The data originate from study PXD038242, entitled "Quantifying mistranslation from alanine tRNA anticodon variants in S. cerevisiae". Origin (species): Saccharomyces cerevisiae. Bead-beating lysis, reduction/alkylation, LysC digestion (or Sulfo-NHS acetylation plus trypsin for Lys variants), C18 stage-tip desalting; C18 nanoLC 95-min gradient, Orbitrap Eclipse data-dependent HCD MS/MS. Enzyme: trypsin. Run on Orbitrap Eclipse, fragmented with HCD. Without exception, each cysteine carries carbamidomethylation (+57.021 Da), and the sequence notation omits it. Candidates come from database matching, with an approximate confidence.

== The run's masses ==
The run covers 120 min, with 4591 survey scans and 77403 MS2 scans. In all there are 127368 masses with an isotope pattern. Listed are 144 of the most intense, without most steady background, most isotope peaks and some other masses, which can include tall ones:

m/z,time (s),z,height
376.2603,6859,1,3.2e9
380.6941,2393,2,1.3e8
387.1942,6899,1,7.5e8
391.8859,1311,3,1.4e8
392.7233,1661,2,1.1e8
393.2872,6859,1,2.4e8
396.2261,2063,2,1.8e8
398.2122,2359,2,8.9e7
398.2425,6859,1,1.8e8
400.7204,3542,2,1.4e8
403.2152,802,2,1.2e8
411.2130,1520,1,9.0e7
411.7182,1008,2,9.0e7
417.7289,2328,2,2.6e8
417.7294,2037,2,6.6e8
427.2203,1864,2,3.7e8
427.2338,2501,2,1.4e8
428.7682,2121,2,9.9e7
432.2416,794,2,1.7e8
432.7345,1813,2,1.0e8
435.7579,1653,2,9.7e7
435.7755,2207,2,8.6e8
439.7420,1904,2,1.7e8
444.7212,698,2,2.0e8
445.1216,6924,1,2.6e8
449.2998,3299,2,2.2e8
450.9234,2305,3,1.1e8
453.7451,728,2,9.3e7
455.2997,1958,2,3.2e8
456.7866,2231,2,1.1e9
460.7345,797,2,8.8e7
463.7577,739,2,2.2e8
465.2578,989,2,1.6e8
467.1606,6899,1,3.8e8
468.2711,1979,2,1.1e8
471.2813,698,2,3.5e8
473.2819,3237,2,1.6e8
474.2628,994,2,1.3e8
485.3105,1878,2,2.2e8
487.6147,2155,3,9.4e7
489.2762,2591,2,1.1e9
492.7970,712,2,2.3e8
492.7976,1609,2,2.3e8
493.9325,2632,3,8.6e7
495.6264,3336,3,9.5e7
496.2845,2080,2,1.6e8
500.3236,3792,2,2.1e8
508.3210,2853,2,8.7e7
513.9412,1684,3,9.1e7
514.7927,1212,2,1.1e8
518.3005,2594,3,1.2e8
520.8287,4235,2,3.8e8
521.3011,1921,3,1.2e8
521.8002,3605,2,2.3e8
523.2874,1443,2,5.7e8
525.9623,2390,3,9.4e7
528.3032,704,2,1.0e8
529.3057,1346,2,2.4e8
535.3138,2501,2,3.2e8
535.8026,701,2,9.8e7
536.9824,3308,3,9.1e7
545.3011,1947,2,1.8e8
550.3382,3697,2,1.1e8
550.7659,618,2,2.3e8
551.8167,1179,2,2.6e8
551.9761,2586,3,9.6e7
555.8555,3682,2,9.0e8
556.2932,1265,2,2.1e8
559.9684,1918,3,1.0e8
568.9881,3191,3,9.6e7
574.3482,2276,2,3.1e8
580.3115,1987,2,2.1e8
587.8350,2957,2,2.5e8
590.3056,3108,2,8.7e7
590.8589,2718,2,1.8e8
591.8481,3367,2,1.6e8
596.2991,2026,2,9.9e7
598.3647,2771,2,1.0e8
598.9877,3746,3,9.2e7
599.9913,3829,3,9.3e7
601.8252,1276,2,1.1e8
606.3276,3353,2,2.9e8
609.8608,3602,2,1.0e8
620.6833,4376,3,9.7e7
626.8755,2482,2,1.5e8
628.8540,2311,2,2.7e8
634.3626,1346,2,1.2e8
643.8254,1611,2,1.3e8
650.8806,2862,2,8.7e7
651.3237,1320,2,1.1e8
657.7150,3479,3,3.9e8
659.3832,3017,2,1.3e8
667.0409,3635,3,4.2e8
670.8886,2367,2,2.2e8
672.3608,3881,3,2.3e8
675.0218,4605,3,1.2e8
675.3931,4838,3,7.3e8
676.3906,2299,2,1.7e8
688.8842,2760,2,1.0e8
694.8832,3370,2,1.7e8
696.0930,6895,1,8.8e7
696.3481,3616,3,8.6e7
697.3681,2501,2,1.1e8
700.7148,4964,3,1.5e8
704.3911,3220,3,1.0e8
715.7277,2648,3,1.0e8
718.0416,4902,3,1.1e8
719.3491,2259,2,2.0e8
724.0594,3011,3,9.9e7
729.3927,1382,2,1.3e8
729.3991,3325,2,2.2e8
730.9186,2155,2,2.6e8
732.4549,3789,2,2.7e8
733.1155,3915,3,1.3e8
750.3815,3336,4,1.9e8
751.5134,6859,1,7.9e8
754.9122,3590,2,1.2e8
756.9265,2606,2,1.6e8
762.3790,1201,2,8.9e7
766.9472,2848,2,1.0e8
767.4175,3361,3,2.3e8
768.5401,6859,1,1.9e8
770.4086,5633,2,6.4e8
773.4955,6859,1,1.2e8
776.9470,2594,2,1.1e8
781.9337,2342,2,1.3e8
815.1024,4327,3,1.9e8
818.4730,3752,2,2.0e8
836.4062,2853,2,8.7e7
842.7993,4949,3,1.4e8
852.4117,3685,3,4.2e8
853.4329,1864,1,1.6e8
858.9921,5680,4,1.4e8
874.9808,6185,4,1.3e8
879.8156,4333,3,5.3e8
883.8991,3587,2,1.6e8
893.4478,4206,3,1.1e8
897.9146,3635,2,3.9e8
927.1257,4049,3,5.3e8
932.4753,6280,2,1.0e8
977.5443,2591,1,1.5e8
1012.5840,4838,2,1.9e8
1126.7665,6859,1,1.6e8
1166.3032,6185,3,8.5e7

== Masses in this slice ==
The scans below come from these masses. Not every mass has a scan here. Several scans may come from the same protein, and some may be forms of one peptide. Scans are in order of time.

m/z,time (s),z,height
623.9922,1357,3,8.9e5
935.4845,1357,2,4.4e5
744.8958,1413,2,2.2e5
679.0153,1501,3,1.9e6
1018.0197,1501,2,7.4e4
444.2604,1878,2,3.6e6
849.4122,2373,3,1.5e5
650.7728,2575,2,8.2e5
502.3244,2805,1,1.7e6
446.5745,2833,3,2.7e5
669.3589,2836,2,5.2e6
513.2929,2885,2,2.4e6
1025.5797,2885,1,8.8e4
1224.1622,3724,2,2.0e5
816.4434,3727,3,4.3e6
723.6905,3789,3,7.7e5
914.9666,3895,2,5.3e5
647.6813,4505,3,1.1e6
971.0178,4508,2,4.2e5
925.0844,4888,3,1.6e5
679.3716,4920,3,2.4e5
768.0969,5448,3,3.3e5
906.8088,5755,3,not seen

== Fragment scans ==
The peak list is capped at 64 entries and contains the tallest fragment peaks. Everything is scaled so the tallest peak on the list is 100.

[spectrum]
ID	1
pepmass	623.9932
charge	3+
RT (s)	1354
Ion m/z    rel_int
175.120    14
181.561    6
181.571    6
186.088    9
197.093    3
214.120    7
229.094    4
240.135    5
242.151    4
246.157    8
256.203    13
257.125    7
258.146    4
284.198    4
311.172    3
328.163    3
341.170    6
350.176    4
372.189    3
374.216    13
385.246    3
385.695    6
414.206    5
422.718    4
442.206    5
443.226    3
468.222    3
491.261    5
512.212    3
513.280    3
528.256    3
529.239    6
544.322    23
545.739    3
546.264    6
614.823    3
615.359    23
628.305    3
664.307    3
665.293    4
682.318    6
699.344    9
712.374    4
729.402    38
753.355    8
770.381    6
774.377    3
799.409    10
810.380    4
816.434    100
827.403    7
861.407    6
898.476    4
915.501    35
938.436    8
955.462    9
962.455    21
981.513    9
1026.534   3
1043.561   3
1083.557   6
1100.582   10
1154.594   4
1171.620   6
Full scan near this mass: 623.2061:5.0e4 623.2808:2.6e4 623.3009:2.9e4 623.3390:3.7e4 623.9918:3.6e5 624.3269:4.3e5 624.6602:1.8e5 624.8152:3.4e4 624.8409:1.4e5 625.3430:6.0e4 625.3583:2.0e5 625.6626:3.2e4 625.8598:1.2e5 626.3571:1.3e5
Matched peaks: 175.120 -> y1 +R, 246.157 -> y2 +A, 374.216 -> y3 +Q, 544.322 -> y4 +K(+42.01), 615.359 -> y5 +A, 729.402 -> y6 +N, 816.434 -> y7 +S, 915.501 -> y8 +V, 1043.561 -> y9 +Q, 1100.582 -> y10 +G, 1171.620 -> y11 +A, 214.120 -> b2 +VN, 328.163 -> b3 +N, 442.206 -> b4 +N, 529.239 -> b5 +S, 699.344 -> b6 +K(+42.01), 350.176 -> b6 2+, 770.381 -> b7 +A, 385.695 -> b7 2+, 827.403 -> b8 +G, 414.206 -> b8 2+, 955.462 -> b9 +Q, 628.305 -> b12 2+ +VSN, 712.374 -> y6-NH3, 799.409 -> y7-NH3, 898.476 -> y8-NH3, 1026.534 -> y9-NH3, 513.280 -> y9-H2O 2+, 1083.557 -> y10-NH3, 1154.594 -> y11-NH3, 197.093 -> b2-NH3, 512.212 -> b5-NH3, 682.318 -> b6-NH3, 341.170 -> b6-H2O 2+, 753.355 -> b7-NH3, 810.380 -> b8-NH3, 938.436 -> b9-NH3, 186.088 -> internal-GQ, 229.094 -> internal-NN, 240.135 -> internal-SK(+42.01)-H2O, 242.151 -> internal-K(+42.01)A, 257.125 -> internal-AGQ, 258.146 -> internal-SK(+42.01), 372.189 -> internal-NSK(+42.01), 443.226 -> internal-NSK(+42.01)A
Potential peptides:
1) VNNNSK(+42.01)AGQVSNAK(+42.01)QAR (0.90)

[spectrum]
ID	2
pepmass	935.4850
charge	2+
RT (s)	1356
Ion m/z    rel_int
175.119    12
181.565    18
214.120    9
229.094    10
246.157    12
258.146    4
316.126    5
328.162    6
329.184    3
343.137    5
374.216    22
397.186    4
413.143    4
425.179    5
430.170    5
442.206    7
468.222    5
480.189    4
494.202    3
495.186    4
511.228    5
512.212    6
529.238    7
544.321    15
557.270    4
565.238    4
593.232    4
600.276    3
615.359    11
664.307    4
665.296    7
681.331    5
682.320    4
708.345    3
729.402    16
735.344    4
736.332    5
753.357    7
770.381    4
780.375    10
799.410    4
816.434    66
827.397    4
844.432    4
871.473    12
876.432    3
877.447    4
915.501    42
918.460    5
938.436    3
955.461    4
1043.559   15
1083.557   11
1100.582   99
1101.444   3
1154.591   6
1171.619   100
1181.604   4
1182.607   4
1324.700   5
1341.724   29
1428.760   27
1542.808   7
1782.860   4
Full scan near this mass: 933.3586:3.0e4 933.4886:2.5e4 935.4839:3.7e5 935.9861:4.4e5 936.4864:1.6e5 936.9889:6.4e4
The same neutral mass as scan 1, in a different charge state and at about the same time. The peaks in common include that scan's y4, y5, y6, y7, y8, y9, y10 and y11.
Matched peaks: 175.119 -> y1 +R, 246.157 -> y2 +A, 374.216 -> y3 +Q, 544.321 -> y4 +K(+42.01), 615.359 -> y5 +A, 729.402 -> y6 +N, 816.434 -> y7 +S, 915.501 -> y8 +V, 1043.559 -> y9 +Q, 1100.582 -> y10 +G, 1171.619 -> y11 +A, 1341.724 -> y12 +K(+42.01), 1428.760 -> y13 +S, 1542.808 -> y14 +N, 214.120 -> b2 +VN, 328.162 -> b3 +N, 442.206 -> b4 +N, 529.238 -> b5 +S, 770.381 -> b7 +K(+42.01)A, 827.397 -> b8 +G, 955.461 -> b9 +Q, 799.410 -> y7-NH3, 1083.557 -> y10-NH3, 1154.591 -> y11-NH3, 1324.700 -> y12-NH3, 425.179 -> b4-NH3, 511.228 -> b5-H2O, 512.212 -> b5-NH3, 681.331 -> b6-H2O, 682.320 -> b6-NH3, 753.357 -> b7-NH3, 938.436 -> b9-NH3, 229.094 -> internal-NN, 258.146 -> internal-SK(+42.01), 316.126 -> internal-NNS, 329.184 -> internal-SK(+42.01)A, 343.137 -> internal-NNN, 430.170 -> internal-NNNS
Potential peptides:
1) VNNNSK(+42.01)AGQVSNAK(+42.01)QAR (0.90)

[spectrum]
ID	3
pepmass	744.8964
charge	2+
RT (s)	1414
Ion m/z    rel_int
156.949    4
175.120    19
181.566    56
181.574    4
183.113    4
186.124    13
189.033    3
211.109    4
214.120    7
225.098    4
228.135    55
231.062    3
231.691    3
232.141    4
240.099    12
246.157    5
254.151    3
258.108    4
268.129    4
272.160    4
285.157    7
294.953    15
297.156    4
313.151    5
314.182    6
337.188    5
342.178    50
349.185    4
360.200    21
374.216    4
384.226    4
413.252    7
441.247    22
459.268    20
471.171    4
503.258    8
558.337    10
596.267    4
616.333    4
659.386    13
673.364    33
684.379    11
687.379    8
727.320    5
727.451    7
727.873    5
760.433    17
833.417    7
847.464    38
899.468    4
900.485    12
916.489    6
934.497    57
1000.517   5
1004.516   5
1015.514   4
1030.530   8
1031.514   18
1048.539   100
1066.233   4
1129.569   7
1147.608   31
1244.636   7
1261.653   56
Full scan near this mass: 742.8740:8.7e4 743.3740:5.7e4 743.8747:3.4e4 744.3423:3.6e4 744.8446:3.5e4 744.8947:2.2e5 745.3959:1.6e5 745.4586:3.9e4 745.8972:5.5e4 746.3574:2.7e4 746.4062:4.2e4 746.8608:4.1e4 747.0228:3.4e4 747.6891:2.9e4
Matched peaks: 175.120 -> y1 +R, 246.157 -> y2 +A, 360.200 -> y3 +N, 459.268 -> y4 +V, 558.337 -> y5 +V, 659.386 -> y6 +T, 760.433 -> y7 +T, 847.464 -> y8 +S, 934.497 -> y9 +S, 1048.539 -> y10 +N, 1147.608 -> y11 +V, 1261.653 -> y12 +N, 228.135 -> b2 +GK(+42.01), 342.178 -> b3 +N, 441.247 -> b4 +V, 916.489 -> y9-H2O, 1031.514 -> y10-NH3, 1244.636 -> y12-NH3, 211.109 -> b2-NH3, 314.182 -> a3, 413.252 -> a4, 186.124 -> internal-NV-CO, 214.120 -> internal-NV, 285.157 -> internal-K(+42.01)N, 384.226 -> internal-K(+42.01)NV
Potential peptides:
1) GK(+42.01)NVNSSTTVVNAR (0.98)

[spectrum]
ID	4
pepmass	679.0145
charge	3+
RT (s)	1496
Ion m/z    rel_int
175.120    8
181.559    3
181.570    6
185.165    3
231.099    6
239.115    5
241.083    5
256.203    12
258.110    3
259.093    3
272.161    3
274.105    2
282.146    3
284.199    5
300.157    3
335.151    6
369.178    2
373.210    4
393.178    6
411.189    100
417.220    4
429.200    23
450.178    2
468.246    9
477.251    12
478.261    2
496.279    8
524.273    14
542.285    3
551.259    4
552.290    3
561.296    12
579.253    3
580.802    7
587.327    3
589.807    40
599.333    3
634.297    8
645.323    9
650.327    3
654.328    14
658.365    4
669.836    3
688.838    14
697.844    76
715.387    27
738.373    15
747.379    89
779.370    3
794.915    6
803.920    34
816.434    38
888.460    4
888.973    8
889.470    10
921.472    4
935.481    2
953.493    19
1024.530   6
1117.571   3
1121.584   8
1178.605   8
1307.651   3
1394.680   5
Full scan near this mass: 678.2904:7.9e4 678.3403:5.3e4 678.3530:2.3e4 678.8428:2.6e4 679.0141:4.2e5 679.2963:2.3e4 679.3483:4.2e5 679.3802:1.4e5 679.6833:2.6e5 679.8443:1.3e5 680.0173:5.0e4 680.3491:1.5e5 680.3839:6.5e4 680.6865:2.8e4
Matched peaks: 175.120 -> y1 +R, 417.220 -> y3 +NQ, 587.327 -> y4 +K(+42.01), 658.365 -> y5 +A, 715.387 -> y6 +G, 816.434 -> y7 +T, 953.493 -> y8 +H, 477.251 -> y8 2+, 1024.530 -> y9 +A, 1121.584 -> y10 +P, 561.296 -> y10 2+, 1178.605 -> y11 +G, 589.807 -> y11 2+, 1307.651 -> y12 +E, 654.328 -> y12 2+, 1394.680 -> y13 +S, 697.844 -> y13 2+, 747.379 -> y14 2+ +V, 803.920 -> y15 2+ +I, 888.973 -> y16 2+ +K(+42.01), 259.093 -> b2 +EE, 429.200 -> b3 +K(+42.01), 542.285 -> b4 +I, 935.481 -> y8-H2O, 468.246 -> y8-H2O 2+, 552.290 -> y10-H2O 2+, 580.802 -> y11-H2O 2+, 645.323 -> y12-H2O 2+, 688.838 -> y13-H2O 2+, 738.373 -> y14-H2O 2+, 794.915 -> y15-H2O 2+, 241.083 -> b2-H2O, 411.189 -> b3-H2O, 524.273 -> b4-H2O, 231.099 -> a2, 239.115 -> internal-HT, 256.203 -> internal-K(+42.01)I-CO, 272.161 -> internal-EK(+42.01)-CO, 274.105 -> internal-SEG, 282.146 -> internal-EK(+42.01)-H2O, 284.199 -> internal-K(+42.01)I, 300.157 -> internal-EK(+42.01), 889.470 -> y16 2+ isotope
Potential peptides:
1) EEK(+42.01)IVSEGPAHTGAK(+42.01)NQR (0.90)

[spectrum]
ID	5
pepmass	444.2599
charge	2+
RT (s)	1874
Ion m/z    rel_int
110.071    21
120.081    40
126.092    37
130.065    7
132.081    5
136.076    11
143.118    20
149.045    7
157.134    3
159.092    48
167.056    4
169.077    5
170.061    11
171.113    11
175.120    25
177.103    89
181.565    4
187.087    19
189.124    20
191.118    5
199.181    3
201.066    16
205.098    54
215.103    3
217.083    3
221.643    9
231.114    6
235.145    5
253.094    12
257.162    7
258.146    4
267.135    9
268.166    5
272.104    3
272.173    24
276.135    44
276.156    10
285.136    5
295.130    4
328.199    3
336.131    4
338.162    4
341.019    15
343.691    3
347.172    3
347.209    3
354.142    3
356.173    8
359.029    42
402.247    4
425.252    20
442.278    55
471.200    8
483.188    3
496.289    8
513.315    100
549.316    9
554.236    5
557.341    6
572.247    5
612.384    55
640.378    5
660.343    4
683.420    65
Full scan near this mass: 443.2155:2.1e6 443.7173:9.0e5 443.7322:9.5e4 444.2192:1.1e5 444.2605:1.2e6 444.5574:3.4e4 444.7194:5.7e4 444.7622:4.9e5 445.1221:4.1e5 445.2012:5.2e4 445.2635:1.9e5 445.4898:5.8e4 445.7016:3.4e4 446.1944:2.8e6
Matched peaks: 175.120 -> y1 +R, 442.278 -> y3 +PK(+42.01), 513.315 -> y4 +A, 257.162 -> y4 2+, 612.384 -> y5 +V, 683.420 -> y6 +A, 205.098 -> b2 +GF, 276.135 -> b3 +A, 328.199 -> y2-NH3, 425.252 -> y3-NH3, 496.289 -> y4-NH3, 187.087 -> b2-H2O, 177.103 -> a2, 171.113 -> internal-AV, 268.166 -> internal-PK(+42.01), 120.081 -> imm. F, 126.092 -> imm. K(ac)-NH3, 143.118 -> imm. K(ac)
Potential peptides:
1) GFAVAPK(+42.01)R (0.99)

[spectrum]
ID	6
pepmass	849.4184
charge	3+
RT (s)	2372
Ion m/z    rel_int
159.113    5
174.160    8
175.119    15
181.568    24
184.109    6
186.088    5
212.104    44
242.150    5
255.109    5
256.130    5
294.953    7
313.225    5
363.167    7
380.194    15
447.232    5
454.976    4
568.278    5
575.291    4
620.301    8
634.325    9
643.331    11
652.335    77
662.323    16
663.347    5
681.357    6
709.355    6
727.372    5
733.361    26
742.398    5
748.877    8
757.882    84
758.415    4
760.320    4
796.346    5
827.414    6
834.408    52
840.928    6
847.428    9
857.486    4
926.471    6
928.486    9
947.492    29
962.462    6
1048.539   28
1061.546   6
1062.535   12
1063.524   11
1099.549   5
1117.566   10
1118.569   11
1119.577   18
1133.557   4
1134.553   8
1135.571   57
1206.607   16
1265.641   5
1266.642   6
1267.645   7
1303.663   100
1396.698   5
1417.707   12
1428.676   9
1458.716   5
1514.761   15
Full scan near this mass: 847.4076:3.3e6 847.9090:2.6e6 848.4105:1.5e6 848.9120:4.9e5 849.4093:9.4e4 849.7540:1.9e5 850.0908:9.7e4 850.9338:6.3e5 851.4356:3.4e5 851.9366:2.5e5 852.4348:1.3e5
Matched peaks: 175.119 -> y1 +R, 620.301 -> y5, 847.428 -> y7 +GK(+42.01), 1133.557 -> y10 +ATN, 186.088 -> b2 +NA, 643.331 -> b13 2+, 255.109 -> b3-H2O, 634.325 -> b13-H2O 2+
Potential peptides:
1) NASIESK(+42.01)TGLAGNQATNGK(+42.01)TQTDR (0.35)

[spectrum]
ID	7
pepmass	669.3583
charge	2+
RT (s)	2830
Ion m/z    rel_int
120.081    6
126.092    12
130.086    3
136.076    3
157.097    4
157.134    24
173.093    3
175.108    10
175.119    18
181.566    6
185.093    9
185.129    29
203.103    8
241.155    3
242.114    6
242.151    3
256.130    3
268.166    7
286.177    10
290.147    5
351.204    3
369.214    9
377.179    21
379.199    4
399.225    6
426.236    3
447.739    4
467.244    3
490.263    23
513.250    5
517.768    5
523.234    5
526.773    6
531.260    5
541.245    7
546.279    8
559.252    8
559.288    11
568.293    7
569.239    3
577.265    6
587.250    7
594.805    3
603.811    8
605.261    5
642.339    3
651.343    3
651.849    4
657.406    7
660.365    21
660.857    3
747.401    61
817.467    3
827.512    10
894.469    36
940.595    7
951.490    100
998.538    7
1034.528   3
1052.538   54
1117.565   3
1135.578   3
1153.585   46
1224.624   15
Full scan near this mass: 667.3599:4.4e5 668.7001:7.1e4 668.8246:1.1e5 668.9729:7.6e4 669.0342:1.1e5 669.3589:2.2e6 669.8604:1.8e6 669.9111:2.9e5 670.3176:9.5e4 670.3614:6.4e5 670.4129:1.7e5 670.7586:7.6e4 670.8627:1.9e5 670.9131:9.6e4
Matched peaks: 175.119 -> y1 +R, 290.147 -> y2 +D, 377.179 -> y3 +S, 490.263 -> y4 +L, 660.365 -> y5 +K(+42.01), 747.401 -> y6 +S, 894.469 -> y7 +F, 447.739 -> y7 2+, 951.490 -> y8 +G, 1052.538 -> y9 +T, 526.773 -> y9 2+, 1153.585 -> y10 +T, 1224.624 -> y11 +A, 185.129 -> b2 +LA, 286.177 -> b3 +T, 467.244 -> y8-H2O 2+, 1034.528 -> y9-H2O, 517.768 -> y9-H2O 2+, 1135.578 -> y10-H2O, 568.293 -> y10-H2O 2+, 603.811 -> y11-H2O 2+, 268.166 -> b3-H2O, 369.214 -> b4-H2O, 426.236 -> b5-H2O, 157.134 -> a2, 173.093 -> internal-AT, 175.108 -> internal-TT-CO, 185.093 -> internal-TT-H2O, 203.103 -> internal-TT, 120.081 -> imm. F, 126.092 -> imm. K(ac)-NH3
Potential peptides:
1) LATTGFSK(+42.01)LSDR (0.99)

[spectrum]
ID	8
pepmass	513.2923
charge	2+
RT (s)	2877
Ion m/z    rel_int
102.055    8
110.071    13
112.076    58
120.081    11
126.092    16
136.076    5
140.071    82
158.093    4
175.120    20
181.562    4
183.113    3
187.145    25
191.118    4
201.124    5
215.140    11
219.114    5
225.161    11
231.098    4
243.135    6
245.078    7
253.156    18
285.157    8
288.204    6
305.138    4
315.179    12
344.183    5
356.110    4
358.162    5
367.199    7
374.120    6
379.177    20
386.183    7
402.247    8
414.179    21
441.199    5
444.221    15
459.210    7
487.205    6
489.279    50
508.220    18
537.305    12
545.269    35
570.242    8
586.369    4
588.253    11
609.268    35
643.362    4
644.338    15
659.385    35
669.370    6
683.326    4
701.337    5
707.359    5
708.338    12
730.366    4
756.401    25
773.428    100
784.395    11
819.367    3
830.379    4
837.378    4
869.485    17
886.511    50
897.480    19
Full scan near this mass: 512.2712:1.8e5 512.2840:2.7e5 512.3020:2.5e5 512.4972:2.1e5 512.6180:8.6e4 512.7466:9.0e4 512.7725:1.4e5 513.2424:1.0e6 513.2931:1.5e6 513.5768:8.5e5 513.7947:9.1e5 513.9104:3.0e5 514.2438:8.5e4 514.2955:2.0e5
Matched peaks: 175.120 -> y1 +R, 288.204 -> y2 +I, 402.247 -> y3 +N, 489.279 -> y4 +S, 659.385 -> y5 +K(+42.01), 773.428 -> y6 +N, 886.511 -> y7 +L, 140.071 -> b1 +(+42.01)-P, 253.156 -> b2 +L, 367.199 -> b3 +N, 537.305 -> b4 +K(+42.01), 158.093 -> y1-NH3, 756.401 -> y6-NH3, 869.485 -> y7-NH3, 112.076 -> a1, 225.161 -> a2, 285.157 -> internal-NK(+42.01), 126.092 -> imm. K(ac)-NH3
Potential peptides:
1) (+42.01)-PLNK(+42.01)SNIR (0.99)

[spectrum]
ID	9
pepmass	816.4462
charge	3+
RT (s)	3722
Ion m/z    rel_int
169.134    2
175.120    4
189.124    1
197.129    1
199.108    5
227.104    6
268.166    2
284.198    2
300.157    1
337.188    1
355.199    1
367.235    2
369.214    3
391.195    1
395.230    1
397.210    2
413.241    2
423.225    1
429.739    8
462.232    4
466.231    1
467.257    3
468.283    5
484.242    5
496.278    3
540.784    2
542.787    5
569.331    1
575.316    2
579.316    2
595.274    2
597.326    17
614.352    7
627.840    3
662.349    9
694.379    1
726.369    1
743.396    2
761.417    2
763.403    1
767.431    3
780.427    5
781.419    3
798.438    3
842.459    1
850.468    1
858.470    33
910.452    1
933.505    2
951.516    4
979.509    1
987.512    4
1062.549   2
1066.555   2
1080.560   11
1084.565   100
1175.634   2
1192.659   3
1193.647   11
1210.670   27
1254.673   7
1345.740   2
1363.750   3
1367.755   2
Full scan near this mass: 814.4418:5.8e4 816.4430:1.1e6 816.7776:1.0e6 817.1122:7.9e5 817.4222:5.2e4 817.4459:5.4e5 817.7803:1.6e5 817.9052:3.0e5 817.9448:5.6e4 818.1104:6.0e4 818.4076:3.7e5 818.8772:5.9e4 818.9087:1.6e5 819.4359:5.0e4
Matched peaks: 175.120 -> y1 +R, 391.195 -> y3 +TD, 462.232 -> y4 +A, 575.316 -> y5 +I, 662.349 -> y6 +S, 761.417 -> y7 +V, 858.470 -> y8 +P, 429.739 -> y8 2+, 987.512 -> y9 +E, 1084.565 -> y10 +P, 542.787 -> y10 2+, 1254.673 -> y11 +K(+42.01), 627.840 -> y11 2+, 1367.755 -> y12 +L, 199.108 -> b2 +TP, 369.214 -> b3 +K(+42.01), 468.283 -> b4 +V, 597.326 -> b5 +E, 694.379 -> b6 +P, 951.516 -> b8 +SK(+42.01), 1080.560 -> b9 +E, 540.784 -> b9 2+, 1193.647 -> b10 +L, 1363.750 -> b11 +K(+42.01), 1066.555 -> y10-H2O, 579.316 -> b5-H2O, 763.403 -> b7-H2O, 933.505 -> b8-H2O, 467.257 -> b8-H2O 2+, 1062.549 -> b9-H2O, 1175.634 -> b10-H2O, 1345.740 -> b11-H2O, 569.331 -> a5, 169.134 -> internal-PV-CO, 197.129 -> internal-PV, 227.104 -> internal-EP, 268.166 -> internal-PK(+42.01), 284.198 -> internal-LK(+42.01), 300.157 -> internal-K(+42.01)E, 337.188 -> internal-PSK(+42.01)-H2O, 355.199 -> internal-PSK(+42.01), 367.235 -> internal-PK(+42.01)V, 395.230 -> internal-K(+42.01)EL-H2O, 397.210 -> internal-K(+42.01)PE, 413.241 -> internal-K(+42.01)EL, 423.225 -> internal-PEPV, 484.242 -> internal-EPSK(+42.01), 496.278 -> internal-PK(+42.01)VE, 767.431 -> internal-PSK(+42.01)ELK(+42.01)
Potential peptides:
1) TPK(+42.01)VEPSK(+42.01)ELK(+42.01)PEPVSIATDR (0.85)

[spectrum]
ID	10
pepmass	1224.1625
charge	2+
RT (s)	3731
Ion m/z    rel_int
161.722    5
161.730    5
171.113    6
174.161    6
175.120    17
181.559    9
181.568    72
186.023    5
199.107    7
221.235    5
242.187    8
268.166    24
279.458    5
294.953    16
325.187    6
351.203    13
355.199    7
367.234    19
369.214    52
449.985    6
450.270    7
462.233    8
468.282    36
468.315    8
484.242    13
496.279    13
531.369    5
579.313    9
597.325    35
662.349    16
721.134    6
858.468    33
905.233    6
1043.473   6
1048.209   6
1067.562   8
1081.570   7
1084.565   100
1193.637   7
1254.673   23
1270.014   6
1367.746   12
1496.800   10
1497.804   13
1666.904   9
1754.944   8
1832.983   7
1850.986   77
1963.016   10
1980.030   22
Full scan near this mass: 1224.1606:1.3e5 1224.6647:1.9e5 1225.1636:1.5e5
The same neutral mass as scan 9, in a different charge state and at about the same time. The peaks in common include scan 9's b10, y1, y4, y6, y8, y10, y11 and y12.
Matched peaks: 175.120 -> y1 +R, 462.233 -> y4 +ATD, 662.349 -> y6 +SI, 858.468 -> y8 +PV, 1084.565 -> y10 +PE, 1254.673 -> y11 +K(+42.01), 1367.746 -> y12 +L, 1496.800 -> y13 +E, 1666.904 -> y14 +K(+42.01), 1850.986 -> y16 +PS, 1980.030 -> y17 +E, 199.107 -> b2 +TP, 369.214 -> b3 +K(+42.01), 468.282 -> b4 +V, 597.325 -> b5 +E, 1193.637 -> b10, 1832.983 -> y16-H2O, 1963.016 -> y17-NH3, 351.203 -> b3-H2O, 450.270 -> b4-H2O, 579.313 -> b5-H2O, 171.113 -> a2, 268.166 -> internal-PK(+42.01), 355.199 -> internal-PSK(+42.01), 367.234 -> internal-PK(+42.01)V, 484.242 -> internal-EPSK(+42.01), 496.279 -> internal-PK(+42.01)VE, 1497.804 -> y13 isotope
Potential peptides:
1) TPK(+42.01)VEPSK(+42.01)ELK(+42.01)PEPVSIATDR (0.90)

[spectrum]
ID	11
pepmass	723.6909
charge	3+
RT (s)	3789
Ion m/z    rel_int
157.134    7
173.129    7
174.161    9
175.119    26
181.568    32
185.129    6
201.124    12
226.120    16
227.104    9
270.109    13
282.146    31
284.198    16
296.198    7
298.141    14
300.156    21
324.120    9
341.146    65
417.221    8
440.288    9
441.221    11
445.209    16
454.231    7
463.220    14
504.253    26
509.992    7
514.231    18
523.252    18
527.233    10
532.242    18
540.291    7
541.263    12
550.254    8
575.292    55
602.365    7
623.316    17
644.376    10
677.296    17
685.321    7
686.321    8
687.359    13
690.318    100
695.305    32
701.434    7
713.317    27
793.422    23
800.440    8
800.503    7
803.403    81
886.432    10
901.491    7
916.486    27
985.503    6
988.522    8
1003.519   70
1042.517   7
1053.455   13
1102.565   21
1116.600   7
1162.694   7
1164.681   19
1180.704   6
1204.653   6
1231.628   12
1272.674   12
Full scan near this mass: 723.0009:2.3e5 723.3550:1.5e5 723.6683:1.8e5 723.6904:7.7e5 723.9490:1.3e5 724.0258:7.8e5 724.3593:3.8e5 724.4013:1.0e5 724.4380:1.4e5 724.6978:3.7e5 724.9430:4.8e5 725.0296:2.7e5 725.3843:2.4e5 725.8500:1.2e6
Matched peaks: 175.119 -> y1 +R, 417.221 -> y3 +NQ, 504.253 -> y4 +S, 575.292 -> y5 +A, 690.318 -> y6 +D, 803.403 -> y7 +L, 916.486 -> y8 +L, 1003.519 -> y9 +S, 1116.600 -> y10 +I, 1231.628 -> y11 +D, 300.156 -> b2 +EK(+42.01), 463.220 -> b3 +Y, 550.254 -> b4 +S, 713.317 -> b5 +Y, 1053.455 -> b8 +PQD, 527.233 -> b8 2+, 985.503 -> y9-H2O, 282.146 -> b2-H2O, 445.209 -> b3-H2O, 532.242 -> b4-H2O, 695.305 -> b5-H2O, 685.321 -> a5, 173.129 -> internal-IS-CO, 201.124 -> internal-IS, 226.120 -> internal-PQ, 341.146 -> internal-PQD, 454.231 -> internal-PQDI, 541.263 -> internal-PQDIS
Potential peptides:
1) EK(+42.01)YSYPQDISLLDASNQR (0.85)
2) (+42.01)-EKYSYPQDISLLDASNQR (0.10)

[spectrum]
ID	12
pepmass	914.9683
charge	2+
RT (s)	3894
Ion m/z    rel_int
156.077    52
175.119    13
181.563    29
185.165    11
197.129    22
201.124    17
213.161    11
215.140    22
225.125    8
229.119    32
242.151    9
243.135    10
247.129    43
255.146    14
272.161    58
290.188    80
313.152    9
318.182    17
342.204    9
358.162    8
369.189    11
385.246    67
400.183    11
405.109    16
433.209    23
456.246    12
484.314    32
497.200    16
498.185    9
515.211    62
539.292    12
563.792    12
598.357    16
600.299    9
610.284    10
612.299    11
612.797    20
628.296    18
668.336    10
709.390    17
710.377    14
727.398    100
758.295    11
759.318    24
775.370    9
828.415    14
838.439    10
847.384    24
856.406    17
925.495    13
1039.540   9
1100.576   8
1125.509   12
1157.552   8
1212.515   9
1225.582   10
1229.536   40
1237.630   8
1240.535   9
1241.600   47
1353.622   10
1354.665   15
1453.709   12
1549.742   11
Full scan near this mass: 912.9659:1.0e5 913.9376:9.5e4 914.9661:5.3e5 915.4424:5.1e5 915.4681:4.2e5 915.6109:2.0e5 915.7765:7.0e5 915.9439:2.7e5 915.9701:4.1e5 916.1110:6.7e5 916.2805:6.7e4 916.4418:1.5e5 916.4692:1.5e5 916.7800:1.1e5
Matched peaks: 247.129 -> y2 +LD, 272.161 -> b2 +TK(+42.01), 385.246 -> b3 +L, 484.314 -> b4 +V, 598.357 -> b5 +N, 727.398 -> b6 +E, 925.495 -> b8 +PT, 1039.540 -> b9 +N, 563.792 -> b10 2+ +S, 1241.600 -> b11 +D, 229.119 -> y2-H2O, 358.162 -> y3-H2O, 709.390 -> b6-H2O, 710.377 -> b6-NH3, 612.299 -> b11-H2O 2+, 612.797 -> b11-NH3 2+, 313.152 -> internal-PTN, 342.204 -> internal-IVE, 400.183 -> internal-PTNS, 456.246 -> internal-LVNE, 515.211 -> internal-PTNSD, 628.296 -> internal-PTNSDI
Potential peptides:
1) TK(+42.01)LVNEPTNSDIVELD (0.55)
2) (+42.01)-TKLVNEPTNSDIVELD (0.45)

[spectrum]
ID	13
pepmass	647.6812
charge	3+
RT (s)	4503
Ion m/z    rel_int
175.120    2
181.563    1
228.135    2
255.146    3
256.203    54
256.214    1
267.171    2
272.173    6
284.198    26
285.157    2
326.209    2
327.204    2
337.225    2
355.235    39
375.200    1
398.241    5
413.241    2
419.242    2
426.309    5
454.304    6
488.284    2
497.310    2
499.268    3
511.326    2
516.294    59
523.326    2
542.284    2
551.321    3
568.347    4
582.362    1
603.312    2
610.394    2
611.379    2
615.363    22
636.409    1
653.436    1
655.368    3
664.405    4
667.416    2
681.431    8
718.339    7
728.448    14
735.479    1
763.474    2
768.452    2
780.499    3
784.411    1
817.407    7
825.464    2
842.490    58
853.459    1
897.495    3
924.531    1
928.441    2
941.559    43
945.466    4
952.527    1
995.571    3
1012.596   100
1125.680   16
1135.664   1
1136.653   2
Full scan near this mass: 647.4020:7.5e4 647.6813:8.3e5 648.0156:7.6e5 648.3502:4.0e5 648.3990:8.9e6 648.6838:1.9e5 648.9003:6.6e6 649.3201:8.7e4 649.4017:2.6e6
Matched peaks: 175.120 -> y1 +R, 375.200 -> y3 +AE, 488.284 -> y4 +L, 603.312 -> y5 +D, 718.339 -> y6 +D, 817.407 -> y7 +V, 945.466 -> y8 +Q, 413.241 -> b3 +LEK(+42.01), 542.284 -> b4 +E, 655.368 -> b5 +L, 768.452 -> b6 +L, 897.495 -> b7 +E, 928.441 -> y8-NH3
Potential peptides:
1) LEK(+42.01)ELLEVQVDDLAER (0.60)
2) (+42.01)-LEKELLEVQVDDLAER (0.25)

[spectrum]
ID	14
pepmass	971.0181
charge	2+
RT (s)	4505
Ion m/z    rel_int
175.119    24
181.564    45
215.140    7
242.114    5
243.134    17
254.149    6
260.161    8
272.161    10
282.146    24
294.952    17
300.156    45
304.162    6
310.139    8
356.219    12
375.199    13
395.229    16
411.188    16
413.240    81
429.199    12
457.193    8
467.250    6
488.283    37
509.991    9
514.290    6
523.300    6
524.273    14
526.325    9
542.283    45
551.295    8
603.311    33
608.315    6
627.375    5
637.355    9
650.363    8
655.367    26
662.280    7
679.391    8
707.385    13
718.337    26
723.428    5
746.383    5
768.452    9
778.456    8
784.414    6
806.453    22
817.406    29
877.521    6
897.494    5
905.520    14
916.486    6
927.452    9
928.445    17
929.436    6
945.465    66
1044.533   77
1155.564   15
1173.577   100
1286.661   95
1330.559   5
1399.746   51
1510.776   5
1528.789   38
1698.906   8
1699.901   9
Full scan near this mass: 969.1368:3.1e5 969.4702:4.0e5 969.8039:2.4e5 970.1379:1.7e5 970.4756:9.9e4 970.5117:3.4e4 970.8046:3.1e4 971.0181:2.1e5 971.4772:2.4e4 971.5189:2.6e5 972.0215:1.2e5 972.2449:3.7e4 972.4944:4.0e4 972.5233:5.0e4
Matched peaks: 175.119 -> y1 +R, 304.162 -> y2 +E, 375.199 -> y3 +A, 488.283 -> y4 +L, 603.311 -> y5 +D, 718.337 -> y6 +D, 817.406 -> y7 +V, 945.465 -> y8 +Q, 1044.533 -> y9 +V, 1173.577 -> y10 +E, 1286.661 -> y11 +L, 1399.746 -> y12 +L, 1528.789 -> y13 +E, 1698.906 -> y14 +K(+42.01), 243.134 -> b2 +LE, 413.240 -> b3 +K(+42.01), 542.283 -> b4 +E, 655.367 -> b5 +L, 768.452 -> b6 +L, 897.494 -> b7 +E, 927.452 -> y8-H2O, 928.445 -> y8-NH3, 1155.564 -> y10-H2O, 1510.776 -> y13-H2O, 395.229 -> b3-H2O, 524.273 -> b4-H2O, 637.355 -> b5-H2O, 215.140 -> a2, 514.290 -> a4, 627.375 -> a5, 272.161 -> internal-EK(+42.01)-CO, 282.146 -> internal-EK(+42.01)-H2O, 300.156 -> internal-EK(+42.01), 356.219 -> internal-ELL, 411.188 -> internal-EK(+42.01)E-H2O, 429.199 -> internal-EK(+42.01)E, 526.325 -> internal-K(+42.01)ELL, 1699.901 -> y14 isotope
Potential peptides:
1) LEK(+42.01)ELLEVQVDDLAER (0.99)

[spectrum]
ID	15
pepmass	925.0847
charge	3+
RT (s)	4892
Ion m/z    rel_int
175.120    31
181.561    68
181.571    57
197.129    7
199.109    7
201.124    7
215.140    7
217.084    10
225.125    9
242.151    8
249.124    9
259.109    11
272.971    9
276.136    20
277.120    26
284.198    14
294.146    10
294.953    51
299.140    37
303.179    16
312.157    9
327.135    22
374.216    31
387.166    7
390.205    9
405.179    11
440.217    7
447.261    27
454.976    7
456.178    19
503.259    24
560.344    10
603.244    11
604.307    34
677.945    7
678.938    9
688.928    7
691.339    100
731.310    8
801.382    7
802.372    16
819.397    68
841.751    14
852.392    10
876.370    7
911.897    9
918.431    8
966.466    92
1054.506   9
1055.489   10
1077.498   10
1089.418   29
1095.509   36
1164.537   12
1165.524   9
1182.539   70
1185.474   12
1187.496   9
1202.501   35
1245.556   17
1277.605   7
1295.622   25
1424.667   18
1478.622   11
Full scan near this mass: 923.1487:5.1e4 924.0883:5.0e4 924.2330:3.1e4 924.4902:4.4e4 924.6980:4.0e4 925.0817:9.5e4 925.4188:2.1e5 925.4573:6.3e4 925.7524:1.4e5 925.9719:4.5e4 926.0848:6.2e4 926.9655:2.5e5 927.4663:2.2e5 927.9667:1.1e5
Matched peaks: 175.120 -> y1 +R, 303.179 -> y2 +Q, 374.216 -> y3 +A, 503.259 -> y4 +E, 604.307 -> y5 +T, 691.339 -> y6 +S, 819.397 -> y7 +Q, 966.466 -> y8 +F, 1095.509 -> y9 +E, 1182.539 -> y10 +S, 1295.622 -> y11 +L, 1424.667 -> y12 +E, 327.135 -> b2 +YY, 456.178 -> b3 +E, 603.244 -> b4 +F, 731.310 -> b5 +Q, 1089.418 -> b8 +NDE, 1202.501 -> b9 +L, 1478.622 -> b11 +FE, 294.146 -> y5-NH3 2+, 801.382 -> y7-H2O, 802.372 -> y7-NH3, 1077.498 -> y9-H2O, 1164.537 -> y10-H2O, 1165.524 -> y10-NH3, 1277.605 -> y11-H2O, 1185.474 -> b9-NH3, 299.140 -> a2, 201.124 -> internal-LS, 217.084 -> internal-SE, 249.124 -> internal-EF-CO, 259.109 -> internal-EF-H2O, 276.136 -> internal-FQ, 277.120 -> internal-EF, 387.166 -> internal-EFQ-H2O, 390.205 -> internal-ELF, 405.179 -> internal-EFQ
Potential peptides:
1) YYEFQNDELFELSEFQSTEAQR (0.99)

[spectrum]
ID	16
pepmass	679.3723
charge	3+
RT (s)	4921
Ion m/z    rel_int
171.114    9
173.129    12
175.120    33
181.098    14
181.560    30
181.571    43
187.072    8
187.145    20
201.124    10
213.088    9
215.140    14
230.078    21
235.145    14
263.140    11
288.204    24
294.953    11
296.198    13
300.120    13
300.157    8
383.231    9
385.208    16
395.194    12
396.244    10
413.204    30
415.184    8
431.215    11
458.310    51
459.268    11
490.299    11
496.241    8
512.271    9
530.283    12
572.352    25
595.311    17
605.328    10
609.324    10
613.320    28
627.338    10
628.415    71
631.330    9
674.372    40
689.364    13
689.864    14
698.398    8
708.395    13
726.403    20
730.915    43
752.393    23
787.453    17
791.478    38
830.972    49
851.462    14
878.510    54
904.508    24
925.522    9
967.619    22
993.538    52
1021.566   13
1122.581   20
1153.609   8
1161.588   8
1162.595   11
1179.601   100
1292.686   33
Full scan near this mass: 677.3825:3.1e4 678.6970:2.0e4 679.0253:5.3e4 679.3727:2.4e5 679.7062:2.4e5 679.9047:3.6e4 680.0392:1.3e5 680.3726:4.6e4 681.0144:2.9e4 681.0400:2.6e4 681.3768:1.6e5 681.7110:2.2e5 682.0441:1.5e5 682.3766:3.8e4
Matched peaks: 175.120 -> y1 +R, 288.204 -> y2 +L, 458.310 -> y3 +K(+42.01), 628.415 -> y4 +K(+42.01), 791.478 -> y5 +Y, 396.244 -> y5 2+, 878.510 -> y6 +S, 993.538 -> y7 +D, 1122.581 -> y8 +E, 1179.601 -> y9 +G, 1292.686 -> y10 +I, 431.215 -> b4, 530.283 -> b5 +V, 631.330 -> b6 +T, 1161.588 -> y9-H2O, 213.088 -> b2-H2O, 300.120 -> b3-H2O, 413.204 -> b4-H2O, 512.271 -> b5-H2O, 613.320 -> b6-H2O, 726.403 -> b7-H2O, 171.114 -> internal-IG, 173.129 -> internal-SL-CO, 187.072 -> internal-GE, 187.145 -> internal-TI-CO, 201.124 -> internal-SL, 215.140 -> internal-TI, 300.157 -> internal-IGE, 415.184 -> internal-IGED, 1162.595 -> y9-H2O isotope
Potential peptides:
1) ETSLVTIIGEDSYK(+42.01)K(+42.01)LR (0.90)

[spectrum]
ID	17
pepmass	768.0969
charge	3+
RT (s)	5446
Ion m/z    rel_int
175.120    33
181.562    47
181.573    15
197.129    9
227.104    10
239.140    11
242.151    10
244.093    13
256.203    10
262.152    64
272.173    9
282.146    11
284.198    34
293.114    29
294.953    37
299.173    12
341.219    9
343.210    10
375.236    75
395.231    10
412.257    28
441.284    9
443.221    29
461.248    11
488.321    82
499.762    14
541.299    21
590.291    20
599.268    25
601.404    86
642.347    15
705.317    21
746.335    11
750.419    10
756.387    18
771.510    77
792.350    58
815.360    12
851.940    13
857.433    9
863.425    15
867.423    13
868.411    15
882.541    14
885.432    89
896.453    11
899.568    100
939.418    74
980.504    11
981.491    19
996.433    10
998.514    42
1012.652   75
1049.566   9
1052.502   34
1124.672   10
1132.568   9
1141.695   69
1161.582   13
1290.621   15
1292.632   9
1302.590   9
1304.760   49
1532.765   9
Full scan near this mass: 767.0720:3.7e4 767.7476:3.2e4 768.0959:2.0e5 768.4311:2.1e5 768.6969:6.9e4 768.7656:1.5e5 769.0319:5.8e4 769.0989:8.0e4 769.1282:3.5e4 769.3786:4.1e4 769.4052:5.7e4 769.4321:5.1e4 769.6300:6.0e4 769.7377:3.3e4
Matched peaks: 175.120 -> y1 +R, 262.152 -> y2 +S, 375.236 -> y3 +I, 488.321 -> y4 +I, 601.404 -> y5 +I, 771.510 -> y6 +K(+42.01), 899.568 -> y7 +Q, 1012.652 -> y8 +L, 1141.695 -> y9 +E, 1304.760 -> y10 +Y, 284.198 -> b2 +IK(+42.01), 412.257 -> b3 +Q, 541.299 -> b4 +E, 642.347 -> b5 +T, 756.387 -> b6 +N, 885.432 -> b7 +E, 443.221 -> b7 2+, 998.514 -> b8 +L, 499.762 -> b8 2+, 1161.582 -> b9 +Y, 1290.621 -> b10 +E, 882.541 -> y7-NH3, 441.284 -> y7-H2O 2+, 1124.672 -> y9-NH3, 395.231 -> b3-NH3, 867.423 -> b7-H2O, 868.411 -> b7-NH3, 980.504 -> b8-H2O, 981.491 -> b8-NH3, 256.203 -> a2, 857.433 -> a7, 242.151 -> internal-LQ, 244.093 -> internal-NE, 293.114 -> internal-YE, 299.173 -> internal-K(+42.01)Q
Potential peptides:
1) IK(+42.01)QETNELYELQK(+42.01)IIISR (0.70)

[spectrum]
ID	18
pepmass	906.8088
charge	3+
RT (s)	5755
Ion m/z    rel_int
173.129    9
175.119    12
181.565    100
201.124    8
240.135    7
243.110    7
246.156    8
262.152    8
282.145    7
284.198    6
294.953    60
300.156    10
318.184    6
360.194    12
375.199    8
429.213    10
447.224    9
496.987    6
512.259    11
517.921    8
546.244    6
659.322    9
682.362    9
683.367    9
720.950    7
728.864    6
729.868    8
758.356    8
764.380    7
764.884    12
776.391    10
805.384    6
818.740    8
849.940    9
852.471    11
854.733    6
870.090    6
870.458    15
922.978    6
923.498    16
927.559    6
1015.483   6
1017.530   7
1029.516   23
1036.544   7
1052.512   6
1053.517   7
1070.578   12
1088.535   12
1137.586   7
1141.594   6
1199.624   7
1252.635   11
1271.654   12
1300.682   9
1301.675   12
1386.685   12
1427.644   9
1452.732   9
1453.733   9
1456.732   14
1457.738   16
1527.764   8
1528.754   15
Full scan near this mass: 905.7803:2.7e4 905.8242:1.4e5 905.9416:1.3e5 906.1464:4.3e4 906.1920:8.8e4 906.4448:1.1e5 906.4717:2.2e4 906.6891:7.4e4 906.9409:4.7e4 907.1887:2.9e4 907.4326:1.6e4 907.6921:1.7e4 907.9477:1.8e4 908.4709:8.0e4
Matched peaks: no assignments
Potential peptides: unassigned

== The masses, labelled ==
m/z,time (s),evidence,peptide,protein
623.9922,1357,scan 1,VNNNSK(+42.01)AGQVSNAK(+42.01)QAR,RAS2
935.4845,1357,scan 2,VNNNSK(+42.01)AGQVSNAK(+42.01)QAR,RAS2
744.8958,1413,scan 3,GK(+42.01)NVNSSTTVVNAR,RAS2
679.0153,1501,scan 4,EEK(+42.01)IVSEGPAHTGAK(+42.01)NQR,CRN1
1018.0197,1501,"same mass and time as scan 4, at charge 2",EEK(+42.01)IVSEGPAHTGAK(+42.01)NQR,CRN1
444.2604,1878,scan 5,GFAVAPK(+42.01)R,CRN1
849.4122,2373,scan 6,NASIESK(+42.01)TGLAGNQATNGK(+42.01)TQTDR (only a guess),"RAS2, if the peptide is right"
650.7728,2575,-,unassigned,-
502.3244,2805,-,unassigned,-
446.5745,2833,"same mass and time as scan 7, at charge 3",LATTGFSK(+42.01)LSDR,CRN1
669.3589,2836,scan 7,LATTGFSK(+42.01)LSDR,CRN1
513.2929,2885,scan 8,(+42.01)-PLNK(+42.01)SNIR,RAS2
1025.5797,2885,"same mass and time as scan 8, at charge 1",(+42.01)-PLNK(+42.01)SNIR,RAS2
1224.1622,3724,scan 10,TPK(+42.01)VEPSK(+42.01)ELK(+42.01)PEPVSIATDR,CRN1
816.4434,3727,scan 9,TPK(+42.01)VEPSK(+42.01)ELK(+42.01)PEPVSIATDR,CRN1
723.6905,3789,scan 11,EK(+42.01)YSYPQDISLLDASNQR (site uncertain),UBA2
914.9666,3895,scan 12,TK(+42.01)LVNEPTNSDIVELD (site uncertain),UBA2
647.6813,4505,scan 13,LEK(+42.01)ELLEVQVDDLAER (site uncertain),RNA1
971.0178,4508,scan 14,LEK(+42.01)ELLEVQVDDLAER,RNA1
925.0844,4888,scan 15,YYEFQNDELFELSEFQSTEAQR,CRN1
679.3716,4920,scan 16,ETSLVTIIGEDSYK(+42.01)K(+42.01)LR,UBA2
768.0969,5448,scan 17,IK(+42.01)QETNELYELQK(+42.01)IIISR (uncertain),"UBA2, if the peptide is right"
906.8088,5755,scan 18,unassigned,-

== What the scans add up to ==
- Scans 1, 2, 3 and 8: 3 peptides of Ras-like protein 2 (RAS2, P01120). These scans cover residues 2-9, 219-232 and 281-297 of its 322 residues. Scan 6 may belong here too.
- Scans 4, 5, 7, 9, 10 and 15: 5 peptides of Coronin-like protein (CRN1, Q06440). These scans cover residues 213-230, 240-251, 302-331 and 529-549 of its 651 residues.
- Scans 11, 12 and 16: 3 peptides of Ubiquitin-activating enzyme E1-like (UBA2, P52488). These scans cover residues 4-20, 467-484 and 621-636 of its 636 residues. Scan 17 may belong here too.